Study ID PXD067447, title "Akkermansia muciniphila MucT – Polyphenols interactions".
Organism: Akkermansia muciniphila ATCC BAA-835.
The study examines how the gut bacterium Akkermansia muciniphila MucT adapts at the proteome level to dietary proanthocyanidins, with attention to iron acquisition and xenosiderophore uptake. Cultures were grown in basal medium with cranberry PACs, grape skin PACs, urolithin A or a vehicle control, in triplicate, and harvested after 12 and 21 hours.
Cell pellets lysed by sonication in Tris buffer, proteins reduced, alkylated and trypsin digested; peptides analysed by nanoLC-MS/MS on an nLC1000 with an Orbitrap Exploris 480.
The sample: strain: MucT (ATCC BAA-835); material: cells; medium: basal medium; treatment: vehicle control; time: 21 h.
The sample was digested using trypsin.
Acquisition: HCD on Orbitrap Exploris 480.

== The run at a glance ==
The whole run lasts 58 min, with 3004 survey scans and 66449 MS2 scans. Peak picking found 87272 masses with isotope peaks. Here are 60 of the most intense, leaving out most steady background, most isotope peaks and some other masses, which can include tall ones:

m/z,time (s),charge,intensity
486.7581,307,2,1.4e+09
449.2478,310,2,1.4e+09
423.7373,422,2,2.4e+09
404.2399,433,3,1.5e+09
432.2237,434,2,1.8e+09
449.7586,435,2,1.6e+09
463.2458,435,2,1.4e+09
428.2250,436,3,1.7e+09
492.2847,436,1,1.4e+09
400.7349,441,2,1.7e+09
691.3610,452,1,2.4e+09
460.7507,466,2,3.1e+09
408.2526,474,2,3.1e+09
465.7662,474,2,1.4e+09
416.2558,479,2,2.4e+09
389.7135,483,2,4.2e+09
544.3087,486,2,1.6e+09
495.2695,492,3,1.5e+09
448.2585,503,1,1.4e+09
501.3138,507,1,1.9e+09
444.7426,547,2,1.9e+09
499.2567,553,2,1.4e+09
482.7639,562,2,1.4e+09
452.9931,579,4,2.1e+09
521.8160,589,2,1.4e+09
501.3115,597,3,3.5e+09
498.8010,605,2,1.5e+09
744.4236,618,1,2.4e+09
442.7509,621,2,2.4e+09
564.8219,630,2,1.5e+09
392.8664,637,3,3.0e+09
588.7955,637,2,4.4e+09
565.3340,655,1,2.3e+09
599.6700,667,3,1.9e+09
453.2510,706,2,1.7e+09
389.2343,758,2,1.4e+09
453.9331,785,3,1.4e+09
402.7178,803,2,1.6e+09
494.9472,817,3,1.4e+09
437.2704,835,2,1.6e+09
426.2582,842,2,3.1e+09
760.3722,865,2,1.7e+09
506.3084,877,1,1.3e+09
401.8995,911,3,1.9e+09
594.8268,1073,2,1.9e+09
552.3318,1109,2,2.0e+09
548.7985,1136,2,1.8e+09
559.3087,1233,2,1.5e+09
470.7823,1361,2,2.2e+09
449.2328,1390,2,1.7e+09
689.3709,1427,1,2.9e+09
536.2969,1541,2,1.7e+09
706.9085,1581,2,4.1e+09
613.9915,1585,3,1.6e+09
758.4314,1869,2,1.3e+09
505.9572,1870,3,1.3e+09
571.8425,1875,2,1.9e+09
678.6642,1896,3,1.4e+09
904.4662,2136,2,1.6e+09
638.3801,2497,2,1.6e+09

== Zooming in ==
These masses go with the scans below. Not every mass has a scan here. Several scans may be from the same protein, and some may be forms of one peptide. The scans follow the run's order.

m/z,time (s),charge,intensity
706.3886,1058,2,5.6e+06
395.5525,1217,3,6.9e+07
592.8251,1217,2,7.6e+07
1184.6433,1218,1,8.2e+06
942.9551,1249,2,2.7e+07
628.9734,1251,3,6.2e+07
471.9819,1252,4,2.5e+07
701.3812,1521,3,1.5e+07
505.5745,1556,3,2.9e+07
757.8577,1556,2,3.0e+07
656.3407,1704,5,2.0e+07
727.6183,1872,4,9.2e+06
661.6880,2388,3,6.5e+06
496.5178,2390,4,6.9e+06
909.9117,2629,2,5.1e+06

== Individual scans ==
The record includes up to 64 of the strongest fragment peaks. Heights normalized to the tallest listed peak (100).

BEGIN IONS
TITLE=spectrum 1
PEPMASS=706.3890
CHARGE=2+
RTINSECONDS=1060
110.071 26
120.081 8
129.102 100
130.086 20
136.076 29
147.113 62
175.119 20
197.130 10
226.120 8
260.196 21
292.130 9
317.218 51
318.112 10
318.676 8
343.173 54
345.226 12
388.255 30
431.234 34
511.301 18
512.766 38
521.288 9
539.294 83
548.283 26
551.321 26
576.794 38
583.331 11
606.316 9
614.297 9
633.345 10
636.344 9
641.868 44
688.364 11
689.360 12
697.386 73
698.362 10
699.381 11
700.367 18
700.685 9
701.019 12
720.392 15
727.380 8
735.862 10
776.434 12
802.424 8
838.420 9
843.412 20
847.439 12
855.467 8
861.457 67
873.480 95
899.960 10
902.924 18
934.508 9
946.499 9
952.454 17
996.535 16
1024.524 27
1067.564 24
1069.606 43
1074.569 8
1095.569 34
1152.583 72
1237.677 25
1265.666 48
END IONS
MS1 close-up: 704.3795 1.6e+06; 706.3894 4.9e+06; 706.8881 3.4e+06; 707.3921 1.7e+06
Explained peaks: 129.102 is y1-18, 873.480 is y8, 539.294 is b5, 697.386 is precursor-18^2, 1152.583 is b11, 861.457 is b8, 147.113 is y1, 343.173 is b3, 317.218 is y3, 1265.666 is b12, 641.868 is y12^2, 1069.606 is y10, 512.766 is b9^2, 576.794 is b11^2, 431.234 is b8^2, 1095.569 is b10, 388.255 is y4, 136.076 is imm Y, 1024.524 is b9, 551.321 is y5, 548.283 is b10^2, 1237.677 is a12, 1067.564 is a10, 260.196 is y2, 130.086 is y1-17, 511.301 is a5, 776.434 is y7, 197.130 is PV internal, 521.288 is b5-18, 614.297 is PPQYAG internal, 636.344 is b6, 292.130 is QY internal, 226.120 is PQ internal, 318.676 is b6^2
Candidate: EGRPVPPQYAGLK (99%)

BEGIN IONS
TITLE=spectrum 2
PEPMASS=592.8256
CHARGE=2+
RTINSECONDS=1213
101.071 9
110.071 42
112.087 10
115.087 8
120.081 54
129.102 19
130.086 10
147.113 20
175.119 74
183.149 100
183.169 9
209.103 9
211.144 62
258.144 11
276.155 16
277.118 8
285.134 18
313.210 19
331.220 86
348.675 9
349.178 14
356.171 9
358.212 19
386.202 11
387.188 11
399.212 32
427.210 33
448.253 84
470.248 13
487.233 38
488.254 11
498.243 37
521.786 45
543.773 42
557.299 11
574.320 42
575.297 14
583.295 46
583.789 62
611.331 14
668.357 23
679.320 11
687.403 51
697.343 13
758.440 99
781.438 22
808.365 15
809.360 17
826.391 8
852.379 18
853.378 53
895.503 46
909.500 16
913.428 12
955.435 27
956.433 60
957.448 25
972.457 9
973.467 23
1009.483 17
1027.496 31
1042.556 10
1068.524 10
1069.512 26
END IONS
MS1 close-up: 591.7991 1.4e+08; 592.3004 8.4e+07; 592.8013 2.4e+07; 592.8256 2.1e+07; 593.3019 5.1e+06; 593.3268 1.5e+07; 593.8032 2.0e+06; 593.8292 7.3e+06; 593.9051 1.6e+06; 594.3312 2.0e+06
Explained peaks: 758.440 is y7, 448.253 is y8^2, 120.081 is imm F, 687.403 is y6, 895.503 is y8, 521.786 is y9^2, 574.320 is y5, 110.071 is imm H, 498.243 is b5, 427.210 is b4, 399.212 is a4, 668.357 is b7, 781.438 is b8, 147.113 is y1, 129.102 is y1-18, 909.500 is b9, 276.155 is y2, 611.331 is b6, 470.248 is a5, 387.188 is y3-17, 557.299 is y10^2, 258.144 is y2-18, 386.202 is y3-18, 130.086 is y1-17, 1042.556 is y9, 356.171 is AFH internal, 101.071 is imm Q, 115.087 is a2
Candidate: AAFHALGLQEK (99%)

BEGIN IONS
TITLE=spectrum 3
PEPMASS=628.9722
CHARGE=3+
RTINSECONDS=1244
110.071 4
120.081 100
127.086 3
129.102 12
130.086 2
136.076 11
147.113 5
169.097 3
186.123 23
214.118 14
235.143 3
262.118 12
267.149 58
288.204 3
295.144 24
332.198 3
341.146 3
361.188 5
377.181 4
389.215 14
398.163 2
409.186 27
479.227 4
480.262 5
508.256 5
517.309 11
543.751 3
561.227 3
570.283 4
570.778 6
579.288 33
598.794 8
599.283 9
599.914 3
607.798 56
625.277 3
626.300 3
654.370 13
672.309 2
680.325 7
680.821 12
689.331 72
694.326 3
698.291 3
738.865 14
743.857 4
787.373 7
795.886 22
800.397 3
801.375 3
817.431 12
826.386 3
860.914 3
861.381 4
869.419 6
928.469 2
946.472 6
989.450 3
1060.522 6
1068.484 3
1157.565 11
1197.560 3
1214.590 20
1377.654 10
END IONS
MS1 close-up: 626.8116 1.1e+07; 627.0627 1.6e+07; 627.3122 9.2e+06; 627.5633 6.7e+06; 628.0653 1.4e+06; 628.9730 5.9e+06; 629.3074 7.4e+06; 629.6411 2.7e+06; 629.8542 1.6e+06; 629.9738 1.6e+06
Explained peaks: 120.081 is imm F, 689.331 is y12^2, 267.149 is a2, 607.798 is y11^2, 579.288 is y10^2, 409.186 is b3, 295.144 is b2, 186.123 is KG internal, 795.886 is y14^2, 1214.590 is y11, 389.215 is y4, 214.118 is NV internal, 738.865 is y13^2, 654.370 is y6, 129.102 is y1-18, 817.431 is y7, 680.821 is y12-17^2, 262.118 is FN internal, 136.076 is imm Y, 517.309 is y5, 1157.565 is y10, 1377.654 is y12, 599.283 is y11-17^2, 598.794 is y11-18^2, 787.373 is y14-17^2, 680.325 is y12-18^2, 946.472 is y8, 1060.522 is y9, 869.419 is y15^2, 570.778 is y10-17^2, 480.262 is a4, 147.113 is y1, 361.188 is FNV internal, 508.256 is b4, 377.181 is NVY internal, 110.071 is imm H, 570.283 is y10-18^2, 861.381 is b15-17^2, 800.397 is y7-17, 341.146 is PNE internal, 1197.560 is y11-17, 1068.484 is b9, 928.469 is y8-18, 130.086 is y1-17
Candidate: FFNVYGPNEYHKGGQK (99%)

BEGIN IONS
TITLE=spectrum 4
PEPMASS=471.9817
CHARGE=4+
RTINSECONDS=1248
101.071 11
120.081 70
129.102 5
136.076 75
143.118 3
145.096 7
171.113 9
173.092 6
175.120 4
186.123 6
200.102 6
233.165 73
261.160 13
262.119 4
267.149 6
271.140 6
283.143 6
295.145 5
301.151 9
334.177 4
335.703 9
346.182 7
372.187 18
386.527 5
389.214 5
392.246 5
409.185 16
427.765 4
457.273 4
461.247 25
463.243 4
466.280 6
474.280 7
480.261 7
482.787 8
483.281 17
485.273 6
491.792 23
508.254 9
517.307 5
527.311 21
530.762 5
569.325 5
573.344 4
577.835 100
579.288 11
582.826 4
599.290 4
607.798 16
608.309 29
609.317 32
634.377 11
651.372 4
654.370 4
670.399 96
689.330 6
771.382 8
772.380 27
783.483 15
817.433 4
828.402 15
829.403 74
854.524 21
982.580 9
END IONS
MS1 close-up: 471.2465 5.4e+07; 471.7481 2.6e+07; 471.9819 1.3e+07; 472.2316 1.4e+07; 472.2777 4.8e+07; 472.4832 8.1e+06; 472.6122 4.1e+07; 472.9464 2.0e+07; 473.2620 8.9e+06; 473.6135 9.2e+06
Same neutral mass as scan 3, in a different charge state and at about the same time. Recurring here: that scan's b4, y4, y5, y6, y7, y10^2, y11^2 and y12^2.
Explained peaks: 136.076 is imm Y, 120.081 is imm F, 372.187 is y4-17, 409.185 is b3, 607.798 is y11^2, 101.071 is imm Q, 579.288 is y10^2, 508.254 is b4, 480.261 is a4, 267.149 is a2, 689.330 is y12^2, 129.102 is y1-18, 517.307 is y5, 295.145 is b2, 530.762 is y9^2, 389.214 is y4, 386.527 is y10^3, 599.290 is y11-17^2, 817.433 is y7, 654.370 is y6
Candidate: FFNVYGPNEYHKGGQK (99%)
Probable co-eluting peptide: FITAQALPVKGNR (3+, m/z 472.28): 175.120 is y1, 261.160 is b2, 346.182 is y3, 474.280 is y4, 573.344 is y5, 670.399 is y6, 783.483 is y7, 854.524 is y8, 982.580 is y9

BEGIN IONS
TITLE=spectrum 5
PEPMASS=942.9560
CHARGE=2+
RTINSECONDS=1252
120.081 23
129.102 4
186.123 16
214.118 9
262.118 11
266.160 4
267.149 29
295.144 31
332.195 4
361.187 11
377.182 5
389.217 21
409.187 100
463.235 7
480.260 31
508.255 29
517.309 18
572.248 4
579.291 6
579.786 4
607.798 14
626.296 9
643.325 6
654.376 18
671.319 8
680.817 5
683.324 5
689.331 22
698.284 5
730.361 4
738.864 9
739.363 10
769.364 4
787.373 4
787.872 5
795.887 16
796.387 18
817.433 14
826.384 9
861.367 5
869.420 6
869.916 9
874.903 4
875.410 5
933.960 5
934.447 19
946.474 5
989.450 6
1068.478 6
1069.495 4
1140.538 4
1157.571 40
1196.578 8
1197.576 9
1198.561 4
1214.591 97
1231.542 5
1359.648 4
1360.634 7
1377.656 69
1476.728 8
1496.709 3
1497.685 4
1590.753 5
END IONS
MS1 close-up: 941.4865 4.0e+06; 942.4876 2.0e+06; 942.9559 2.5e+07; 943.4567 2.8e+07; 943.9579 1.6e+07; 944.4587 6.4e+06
Same neutral mass as scan 4, at another charge and at about the same time. Recurring here: that scan's b3, b4, y4, y5, y7, y10^2, y11^2 and y12^2.
Explained peaks: 409.187 is b3, 1214.591 is y11, 1377.656 is y12, 1157.571 is y10, 295.144 is b2, 480.260 is a4, 267.149 is a2, 508.255 is b4, 120.081 is imm F, 689.331 is y12^2, 389.217 is y4, 934.447 is precursor-17^2, 517.309 is y5, 796.387 is y14^2 M+1, 186.123 is KG internal, 795.887 is y14^2, 817.433 is y7, 607.798 is y11^2, 262.118 is FN internal, 361.187 is FNV internal, 739.363 is y13^2 M+1, 738.864 is y13^2, 1197.576 is y11-17, 214.118 is NV internal, 869.916 is y15^2 M+1, 671.319 is b5, 1476.728 is y13, 1196.578 is y11-18, 1360.634 is y12-17, 579.291 is y10^2, 643.325 is a5, 1068.478 is b9, 869.420 is y15^2, 377.182 is NVY internal, 1590.753 is y14, 680.817 is y12-17^2, 787.872 is y14-17^2 M+1, 946.474 is y8, 1231.542 is b10, 787.373 is y14-17^2, 1140.538 is y10-17, 332.195 is y3, 266.160 is HK internal, 769.364 is PNEYHK internal, 1359.648 is y12-18, 129.102 is y1-18, 1496.709 is b12
Candidate: FFNVYGPNEYHKGGQK (99%)

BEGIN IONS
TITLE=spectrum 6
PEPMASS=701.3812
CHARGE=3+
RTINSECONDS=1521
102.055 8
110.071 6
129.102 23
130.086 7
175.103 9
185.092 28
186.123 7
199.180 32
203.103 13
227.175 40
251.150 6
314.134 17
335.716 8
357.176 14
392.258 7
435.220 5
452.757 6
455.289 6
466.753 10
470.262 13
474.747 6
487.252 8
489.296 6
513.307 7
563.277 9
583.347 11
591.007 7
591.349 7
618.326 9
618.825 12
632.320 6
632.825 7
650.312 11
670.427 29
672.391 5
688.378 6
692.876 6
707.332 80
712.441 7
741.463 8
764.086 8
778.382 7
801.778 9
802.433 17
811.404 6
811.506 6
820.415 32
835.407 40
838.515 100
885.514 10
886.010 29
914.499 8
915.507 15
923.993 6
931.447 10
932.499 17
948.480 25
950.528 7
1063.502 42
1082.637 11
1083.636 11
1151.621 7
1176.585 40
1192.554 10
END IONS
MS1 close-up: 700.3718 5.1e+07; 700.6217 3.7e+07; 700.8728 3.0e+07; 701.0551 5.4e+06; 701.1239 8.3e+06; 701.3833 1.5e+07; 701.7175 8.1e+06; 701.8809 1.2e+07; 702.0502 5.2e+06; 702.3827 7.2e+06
Explained peaks: 835.407 is y7, 948.480 is y8, 931.447 is y8-17, 1192.554 is y10, 914.499 is y16-18^2, 102.055 is imm E, 712.441 is b7, 513.307 is b10^2, 778.382 is y6, 811.506 is b8, 474.747 is y8^2, 489.296 is y3
Candidate: AGKKDLVVVDELGSSDKWR (90%)
Probable co-eluting peptide: ILLDQIGSGANSSK (2+, m/z 701.88): 227.175 is b2, 435.220 is y4, 455.289 is b4, 563.277 is y6, 583.347 is b5, 650.312 is y7, 707.332 is y8, 820.415 is y9, 1063.502 is y11, 1176.585 is y12

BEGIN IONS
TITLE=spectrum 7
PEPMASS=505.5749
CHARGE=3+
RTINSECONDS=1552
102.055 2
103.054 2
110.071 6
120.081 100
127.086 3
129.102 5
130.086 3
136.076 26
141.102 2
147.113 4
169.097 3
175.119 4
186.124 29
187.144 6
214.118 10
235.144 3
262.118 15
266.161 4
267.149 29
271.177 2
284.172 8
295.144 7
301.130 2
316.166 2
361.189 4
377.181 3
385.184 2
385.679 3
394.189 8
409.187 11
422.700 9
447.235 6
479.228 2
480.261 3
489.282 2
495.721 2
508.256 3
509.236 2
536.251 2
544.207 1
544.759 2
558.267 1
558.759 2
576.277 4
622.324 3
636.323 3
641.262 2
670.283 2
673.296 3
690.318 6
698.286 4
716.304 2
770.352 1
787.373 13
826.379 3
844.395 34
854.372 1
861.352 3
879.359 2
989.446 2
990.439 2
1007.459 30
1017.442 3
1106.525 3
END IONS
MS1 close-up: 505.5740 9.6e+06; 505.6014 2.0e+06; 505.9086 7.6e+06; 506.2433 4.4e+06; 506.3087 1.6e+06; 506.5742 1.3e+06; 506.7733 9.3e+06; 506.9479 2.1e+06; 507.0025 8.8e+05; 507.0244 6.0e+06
Compared with scan 3, the neutral mass is about 370.19 Da lighter. The peaks in common include that scan's b2, b3, b4 and y1. Shifted by that mass: scan 3's y6 to 284.172 (y2 here), y7 to 447.235 (y3 here), y8 to 576.277 (y4 here), y9 to 690.318 (y5 here), y10 to 787.373 (y6 here).
Explained peaks: 120.081 is imm F, 844.395 is y7, 1007.459 is y8, 186.124 is NV-28 internal, 267.149 is a2, 136.076 is imm Y, 262.118 is FN internal, 787.373 is y6, 409.187 is b3, 214.118 is NV internal, 422.700 is y7^2, 284.172 is y2, 394.189 is y6^2, 295.144 is b2, 110.071 is imm H, 690.318 is y5, 447.235 is y3, 129.102 is y1-18, 147.113 is y1, 361.189 is FNV internal, 266.161 is y2-18, 576.277 is y4, 480.261 is a4, 508.256 is b4, 130.086 is y1-17, 385.679 is y6-17^2, 1106.525 is y9, 826.379 is y7-18, 377.181 is NVY internal, 673.296 is y5-17, 301.130 is YH internal, 990.439 is y8-17, 989.446 is y8-18, 495.721 is y8-17^2, 385.184 is y6-18^2, 544.759 is y9-18^2, 102.055 is imm E, 558.267 is y4-18, 770.352 is y6-17
Candidate: FFNVYGPNEYHK (99%)

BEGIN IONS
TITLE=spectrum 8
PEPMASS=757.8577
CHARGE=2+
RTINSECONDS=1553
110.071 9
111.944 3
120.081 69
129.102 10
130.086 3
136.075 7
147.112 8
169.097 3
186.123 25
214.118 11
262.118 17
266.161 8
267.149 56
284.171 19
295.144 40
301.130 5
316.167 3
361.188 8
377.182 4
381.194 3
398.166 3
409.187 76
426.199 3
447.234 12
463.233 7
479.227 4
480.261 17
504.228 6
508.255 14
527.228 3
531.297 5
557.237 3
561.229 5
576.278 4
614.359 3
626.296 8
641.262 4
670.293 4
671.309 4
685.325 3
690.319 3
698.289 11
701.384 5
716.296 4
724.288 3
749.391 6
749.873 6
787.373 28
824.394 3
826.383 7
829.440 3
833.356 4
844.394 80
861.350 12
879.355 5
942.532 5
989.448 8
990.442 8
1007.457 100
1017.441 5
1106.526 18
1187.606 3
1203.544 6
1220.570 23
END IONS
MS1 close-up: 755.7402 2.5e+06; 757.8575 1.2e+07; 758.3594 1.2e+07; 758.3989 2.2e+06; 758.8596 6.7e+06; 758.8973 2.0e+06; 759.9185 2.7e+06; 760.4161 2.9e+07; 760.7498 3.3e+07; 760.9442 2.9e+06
The same neutral mass as scan 7, in a different charge state and at about the same time. Shared peaks include that scan's y2, y3, y4, y5, y6, y7, y8 and y9.
Explained peaks: 1007.457 is y8, 844.394 is y7, 409.187 is b3, 120.081 is imm F, 267.149 is a2, 295.144 is b2, 787.373 is y6, 186.123 is NV-28 internal, 1220.570 is y10, 284.171 is y2, 1106.526 is y9, 480.261 is a4, 262.118 is FN internal, 508.255 is b4, 447.234 is y3, 214.118 is NV internal, 129.102 is y1-18, 110.071 is imm H, 266.161 is y2-18, 361.188 is FNV internal, 147.112 is y1, 989.448 is y8-18, 826.383 is y7-18, 136.075 is imm Y, 1203.544 is y10-17, 504.228 is y8^2, 301.130 is YH internal, 377.182 is NVY internal, 576.278 is y4, 130.086 is y1-17, 381.194 is a3, 690.319 is y5, 398.166 is GPNE internal
Candidate: FFNVYGPNEYHK (99%)

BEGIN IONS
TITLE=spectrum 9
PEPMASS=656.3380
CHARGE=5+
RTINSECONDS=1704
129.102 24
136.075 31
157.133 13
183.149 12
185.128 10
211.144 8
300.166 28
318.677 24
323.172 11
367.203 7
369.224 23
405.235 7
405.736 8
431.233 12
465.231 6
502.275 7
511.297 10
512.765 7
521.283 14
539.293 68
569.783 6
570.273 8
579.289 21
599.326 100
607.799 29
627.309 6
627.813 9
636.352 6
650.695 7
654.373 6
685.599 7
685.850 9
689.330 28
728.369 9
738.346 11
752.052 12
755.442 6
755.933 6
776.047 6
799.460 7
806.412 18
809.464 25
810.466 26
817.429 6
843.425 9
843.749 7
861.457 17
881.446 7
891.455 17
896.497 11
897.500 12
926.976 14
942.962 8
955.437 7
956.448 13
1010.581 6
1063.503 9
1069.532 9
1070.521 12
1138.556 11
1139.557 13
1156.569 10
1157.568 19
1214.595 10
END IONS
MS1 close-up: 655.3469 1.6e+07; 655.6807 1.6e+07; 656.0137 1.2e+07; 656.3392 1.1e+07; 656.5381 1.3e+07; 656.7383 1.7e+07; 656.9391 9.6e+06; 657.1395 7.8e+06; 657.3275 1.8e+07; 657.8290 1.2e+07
Relative to scan 4, the neutral mass is about 1392.76 Da heavier. Shared peaks include scan 4's y6, y7, y10^2, y11^2 and y12^2.
Explained peaks: 539.293 is b5, 136.075 is imm Y, 607.799 is y11^2, 689.330 is y12^2, 318.677 is b6^2, 129.102 is y1-18, 579.289 is y10^2, 1157.568 is y10, 806.412 is y21^3, 861.457 is b8, 521.283 is b5-18, 1139.557 is y10-18, 431.233 is b8^2, 752.052 is y20^3, 323.172 is PPQ internal, 511.297 is a5, 1214.595 is y11, 728.369 is y19^3, 942.962 is y16^2, 881.446 is y23^3, 512.765 is b9^2, 367.203 is b7^2, 465.231 is y8-17^2, 654.373 is y6, 636.352 is b6, 817.429 is y7
Candidate: EGRPVPPQYAGLKFFNVYGPNEYHKGGQK (90%)
Probable co-eluting peptide: LAGNTMHMVLSPLPAQQR (3+, m/z 655.35): 185.128 is b2, 502.275 is y4, 599.326 is y5, 809.464 is y7, 896.497 is y8

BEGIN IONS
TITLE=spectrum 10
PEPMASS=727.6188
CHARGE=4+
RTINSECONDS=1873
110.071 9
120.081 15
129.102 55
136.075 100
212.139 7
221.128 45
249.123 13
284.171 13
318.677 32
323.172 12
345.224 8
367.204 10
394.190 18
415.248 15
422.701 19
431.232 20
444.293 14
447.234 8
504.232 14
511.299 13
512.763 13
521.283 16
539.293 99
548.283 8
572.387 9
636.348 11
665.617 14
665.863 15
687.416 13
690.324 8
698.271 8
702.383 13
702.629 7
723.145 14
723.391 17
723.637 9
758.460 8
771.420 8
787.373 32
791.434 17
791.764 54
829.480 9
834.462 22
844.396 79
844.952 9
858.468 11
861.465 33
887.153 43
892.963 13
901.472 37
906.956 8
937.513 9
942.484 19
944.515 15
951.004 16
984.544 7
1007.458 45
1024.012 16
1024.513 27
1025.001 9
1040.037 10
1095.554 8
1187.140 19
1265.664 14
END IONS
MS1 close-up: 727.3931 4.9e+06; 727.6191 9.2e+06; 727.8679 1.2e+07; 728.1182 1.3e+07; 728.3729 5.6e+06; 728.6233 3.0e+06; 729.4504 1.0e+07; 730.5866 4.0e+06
Against scan 9, the neutral mass is about 370.21 Da lighter. Shared peaks include that scan's b5, b6, b6^2, b7^2, b8, b8^2 and b9^2. Moved by the same mass, divided by the ion's charge: that scan's y6 to 284.171 (y2 here), y10 to 787.373 (y6 here), y10^2 to 394.190 (y6^2 here), y11 to 844.396 (y7 here), y11^2 to 422.701 (y7^2 here).
Explained peaks: 136.075 is imm Y, 539.293 is b5, 844.396 is y7, 129.102 is y1-18, 1007.458 is y8, 901.472 is b16^2, 861.465 is b8, 787.373 is y6, 318.677 is b6^2, 1024.513 is b9, 431.232 is b8^2, 942.484 is y16^2, 422.701 is y7^2, 394.190 is y6^2, 521.283 is b5-18, 951.004 is b17^2, 1024.012 is y17^2, 120.081 is imm F, 1265.664 is b12, 504.232 is y8^2, 284.171 is y2, 511.299 is a5, 892.963 is b16-17^2, 512.763 is b9^2, 323.172 is PPQ internal, 636.348 is b6, 367.204 is b7^2, 110.071 is imm H, 906.956 is y15^2, 690.324 is y5, 447.234 is y3, 1095.554 is b10, 548.283 is b10^2
Candidate: EGRPVPPQYAGLKFFNVYGPNEYHK (99%)
Probable co-eluting peptide: TFSAKPQEVERKWYVIDAADKVLGR (4+, m/z 727.39): 249.123 is b2, 345.224 is y3, 444.293 is y4, 572.387 is y5, 687.416 is y6, 944.515 is y9

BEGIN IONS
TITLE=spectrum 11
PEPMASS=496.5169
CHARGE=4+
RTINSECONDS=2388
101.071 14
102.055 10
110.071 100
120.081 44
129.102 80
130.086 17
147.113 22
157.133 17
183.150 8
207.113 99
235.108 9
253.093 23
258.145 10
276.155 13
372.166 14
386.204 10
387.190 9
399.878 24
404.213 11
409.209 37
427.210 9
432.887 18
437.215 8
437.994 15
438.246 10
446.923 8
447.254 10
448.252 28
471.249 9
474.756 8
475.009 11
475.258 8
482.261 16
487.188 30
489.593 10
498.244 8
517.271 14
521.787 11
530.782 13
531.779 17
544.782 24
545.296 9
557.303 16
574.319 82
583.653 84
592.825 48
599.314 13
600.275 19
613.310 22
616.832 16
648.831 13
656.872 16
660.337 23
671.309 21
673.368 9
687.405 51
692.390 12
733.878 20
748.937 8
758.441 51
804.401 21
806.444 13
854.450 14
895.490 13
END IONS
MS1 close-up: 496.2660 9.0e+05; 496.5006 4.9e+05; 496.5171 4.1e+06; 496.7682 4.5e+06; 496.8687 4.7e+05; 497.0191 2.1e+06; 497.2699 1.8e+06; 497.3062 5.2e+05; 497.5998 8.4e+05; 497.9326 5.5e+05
Compared with scan 2, this peptide measures about 798.40 Da heavier. The peaks in common include scan 2's y2, y5, y6, y7, y8, y8^2, y9^2 and y10^2.
Explained peaks: 110.071 is imm H, 207.113 is a2, 583.653 is y16^3, 574.319 is y5, 129.102 is y1-18, 687.405 is y6, 758.441 is y7, 592.825 is y11^2, 120.081 is imm F, 409.209 is b11^3, 487.188 is b4, 448.252 is y8^2, 544.782 is b10^2, 253.093 is HD internal, 613.310 is b11^2, 147.113 is y1, 671.309 is b6, 733.878 is b14^2, 600.275 is b5, 432.887 is b12^3, 130.086 is y1-17, 557.303 is y10^2, 656.872 is y12^2, 437.994 is y16^4, 101.071 is imm Q, 372.166 is b3, 854.450 is b16^2, 895.490 is y8, 276.155 is y2, 806.444 is y15^2, 648.831 is b12^2, 692.390 is y13^2, 521.787 is y9^2, 475.009 is y17^4 M+1, 404.213 is y3, 438.246 is y12^3, 386.204 is y3-18, 102.055 is imm E, 489.593 is b14^3, 258.145 is y2-18, 235.108 is b2, 427.210 is b8-17^2, 387.190 is y3-17, 471.249 is b9^2, 475.258 is y17^4 M+2, 748.937 is y14^2, 437.215 is HDLA internal, 474.756 is y17^4
Candidate: SFHDLAKAAFHALGLQEK (99%)

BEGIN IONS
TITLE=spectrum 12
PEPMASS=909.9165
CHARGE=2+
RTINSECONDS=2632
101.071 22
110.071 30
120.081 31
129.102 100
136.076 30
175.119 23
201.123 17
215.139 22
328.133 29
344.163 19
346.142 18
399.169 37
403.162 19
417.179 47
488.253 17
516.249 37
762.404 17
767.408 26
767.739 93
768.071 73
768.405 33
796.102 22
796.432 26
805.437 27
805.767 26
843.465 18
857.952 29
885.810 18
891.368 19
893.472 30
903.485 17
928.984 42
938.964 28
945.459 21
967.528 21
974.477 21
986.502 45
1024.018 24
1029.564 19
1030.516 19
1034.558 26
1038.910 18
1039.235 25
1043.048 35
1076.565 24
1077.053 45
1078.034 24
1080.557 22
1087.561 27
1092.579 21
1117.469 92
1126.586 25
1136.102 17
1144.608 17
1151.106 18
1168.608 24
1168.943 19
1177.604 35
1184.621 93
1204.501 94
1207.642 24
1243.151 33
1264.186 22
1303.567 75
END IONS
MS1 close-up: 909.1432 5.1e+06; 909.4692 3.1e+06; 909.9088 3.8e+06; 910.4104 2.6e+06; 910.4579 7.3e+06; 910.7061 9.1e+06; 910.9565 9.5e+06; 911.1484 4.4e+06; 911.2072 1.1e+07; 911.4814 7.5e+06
Explained peaks: 129.102 is y1-18, 1204.501 is y10, 1117.469 is y9, 1303.567 is y11, 417.179 is b4, 516.249 is b5, 399.169 is b4-18, 120.081 is imm F, 136.076 is imm Y, 328.133 is b3-18, 215.139 is a2, 891.368 is y7, 346.142 is b3, 488.253 is a5
Candidate: ELCAVVSPEGMFDYMK (90%)

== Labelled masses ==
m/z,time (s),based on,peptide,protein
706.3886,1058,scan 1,EGRPVPPQYAGLK,hldD
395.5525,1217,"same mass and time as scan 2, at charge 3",AAFHALGLQEK,hldD
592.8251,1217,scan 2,AAFHALGLQEK,hldD
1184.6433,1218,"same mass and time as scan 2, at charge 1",AAFHALGLQEK,hldD
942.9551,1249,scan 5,FFNVYGPNEYHKGGQK,hldD
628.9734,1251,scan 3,FFNVYGPNEYHKGGQK,hldD
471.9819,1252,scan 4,FFNVYGPNEYHKGGQK,hldD
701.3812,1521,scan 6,AGKKDLVVVDELGSSDKWR,hldD
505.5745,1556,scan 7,FFNVYGPNEYHK,hldD
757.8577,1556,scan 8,FFNVYGPNEYHK,hldD
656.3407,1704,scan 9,EGRPVPPQYAGLKFFNVYGPNEYHKGGQK,hldD
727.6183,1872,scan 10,EGRPVPPQYAGLKFFNVYGPNEYHK,hldD
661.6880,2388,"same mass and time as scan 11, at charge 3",SFHDLAKAAFHALGLQEK,hldD
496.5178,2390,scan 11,SFHDLAKAAFHALGLQEK,hldD
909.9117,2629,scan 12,ELCAVVSPEGMFDYMK,hldD

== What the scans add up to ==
- Scans 1, 2, 3, 4, 5, 6, 7, 8, 9, 10, 11 and 12: 9 peptides of ADP-L-glycero-D-manno-heptose-6-epimerase (hldD, B2UQ57). These scans cover residues 22-40, 46-61, 160-188 and 255-272 of its 328 residues.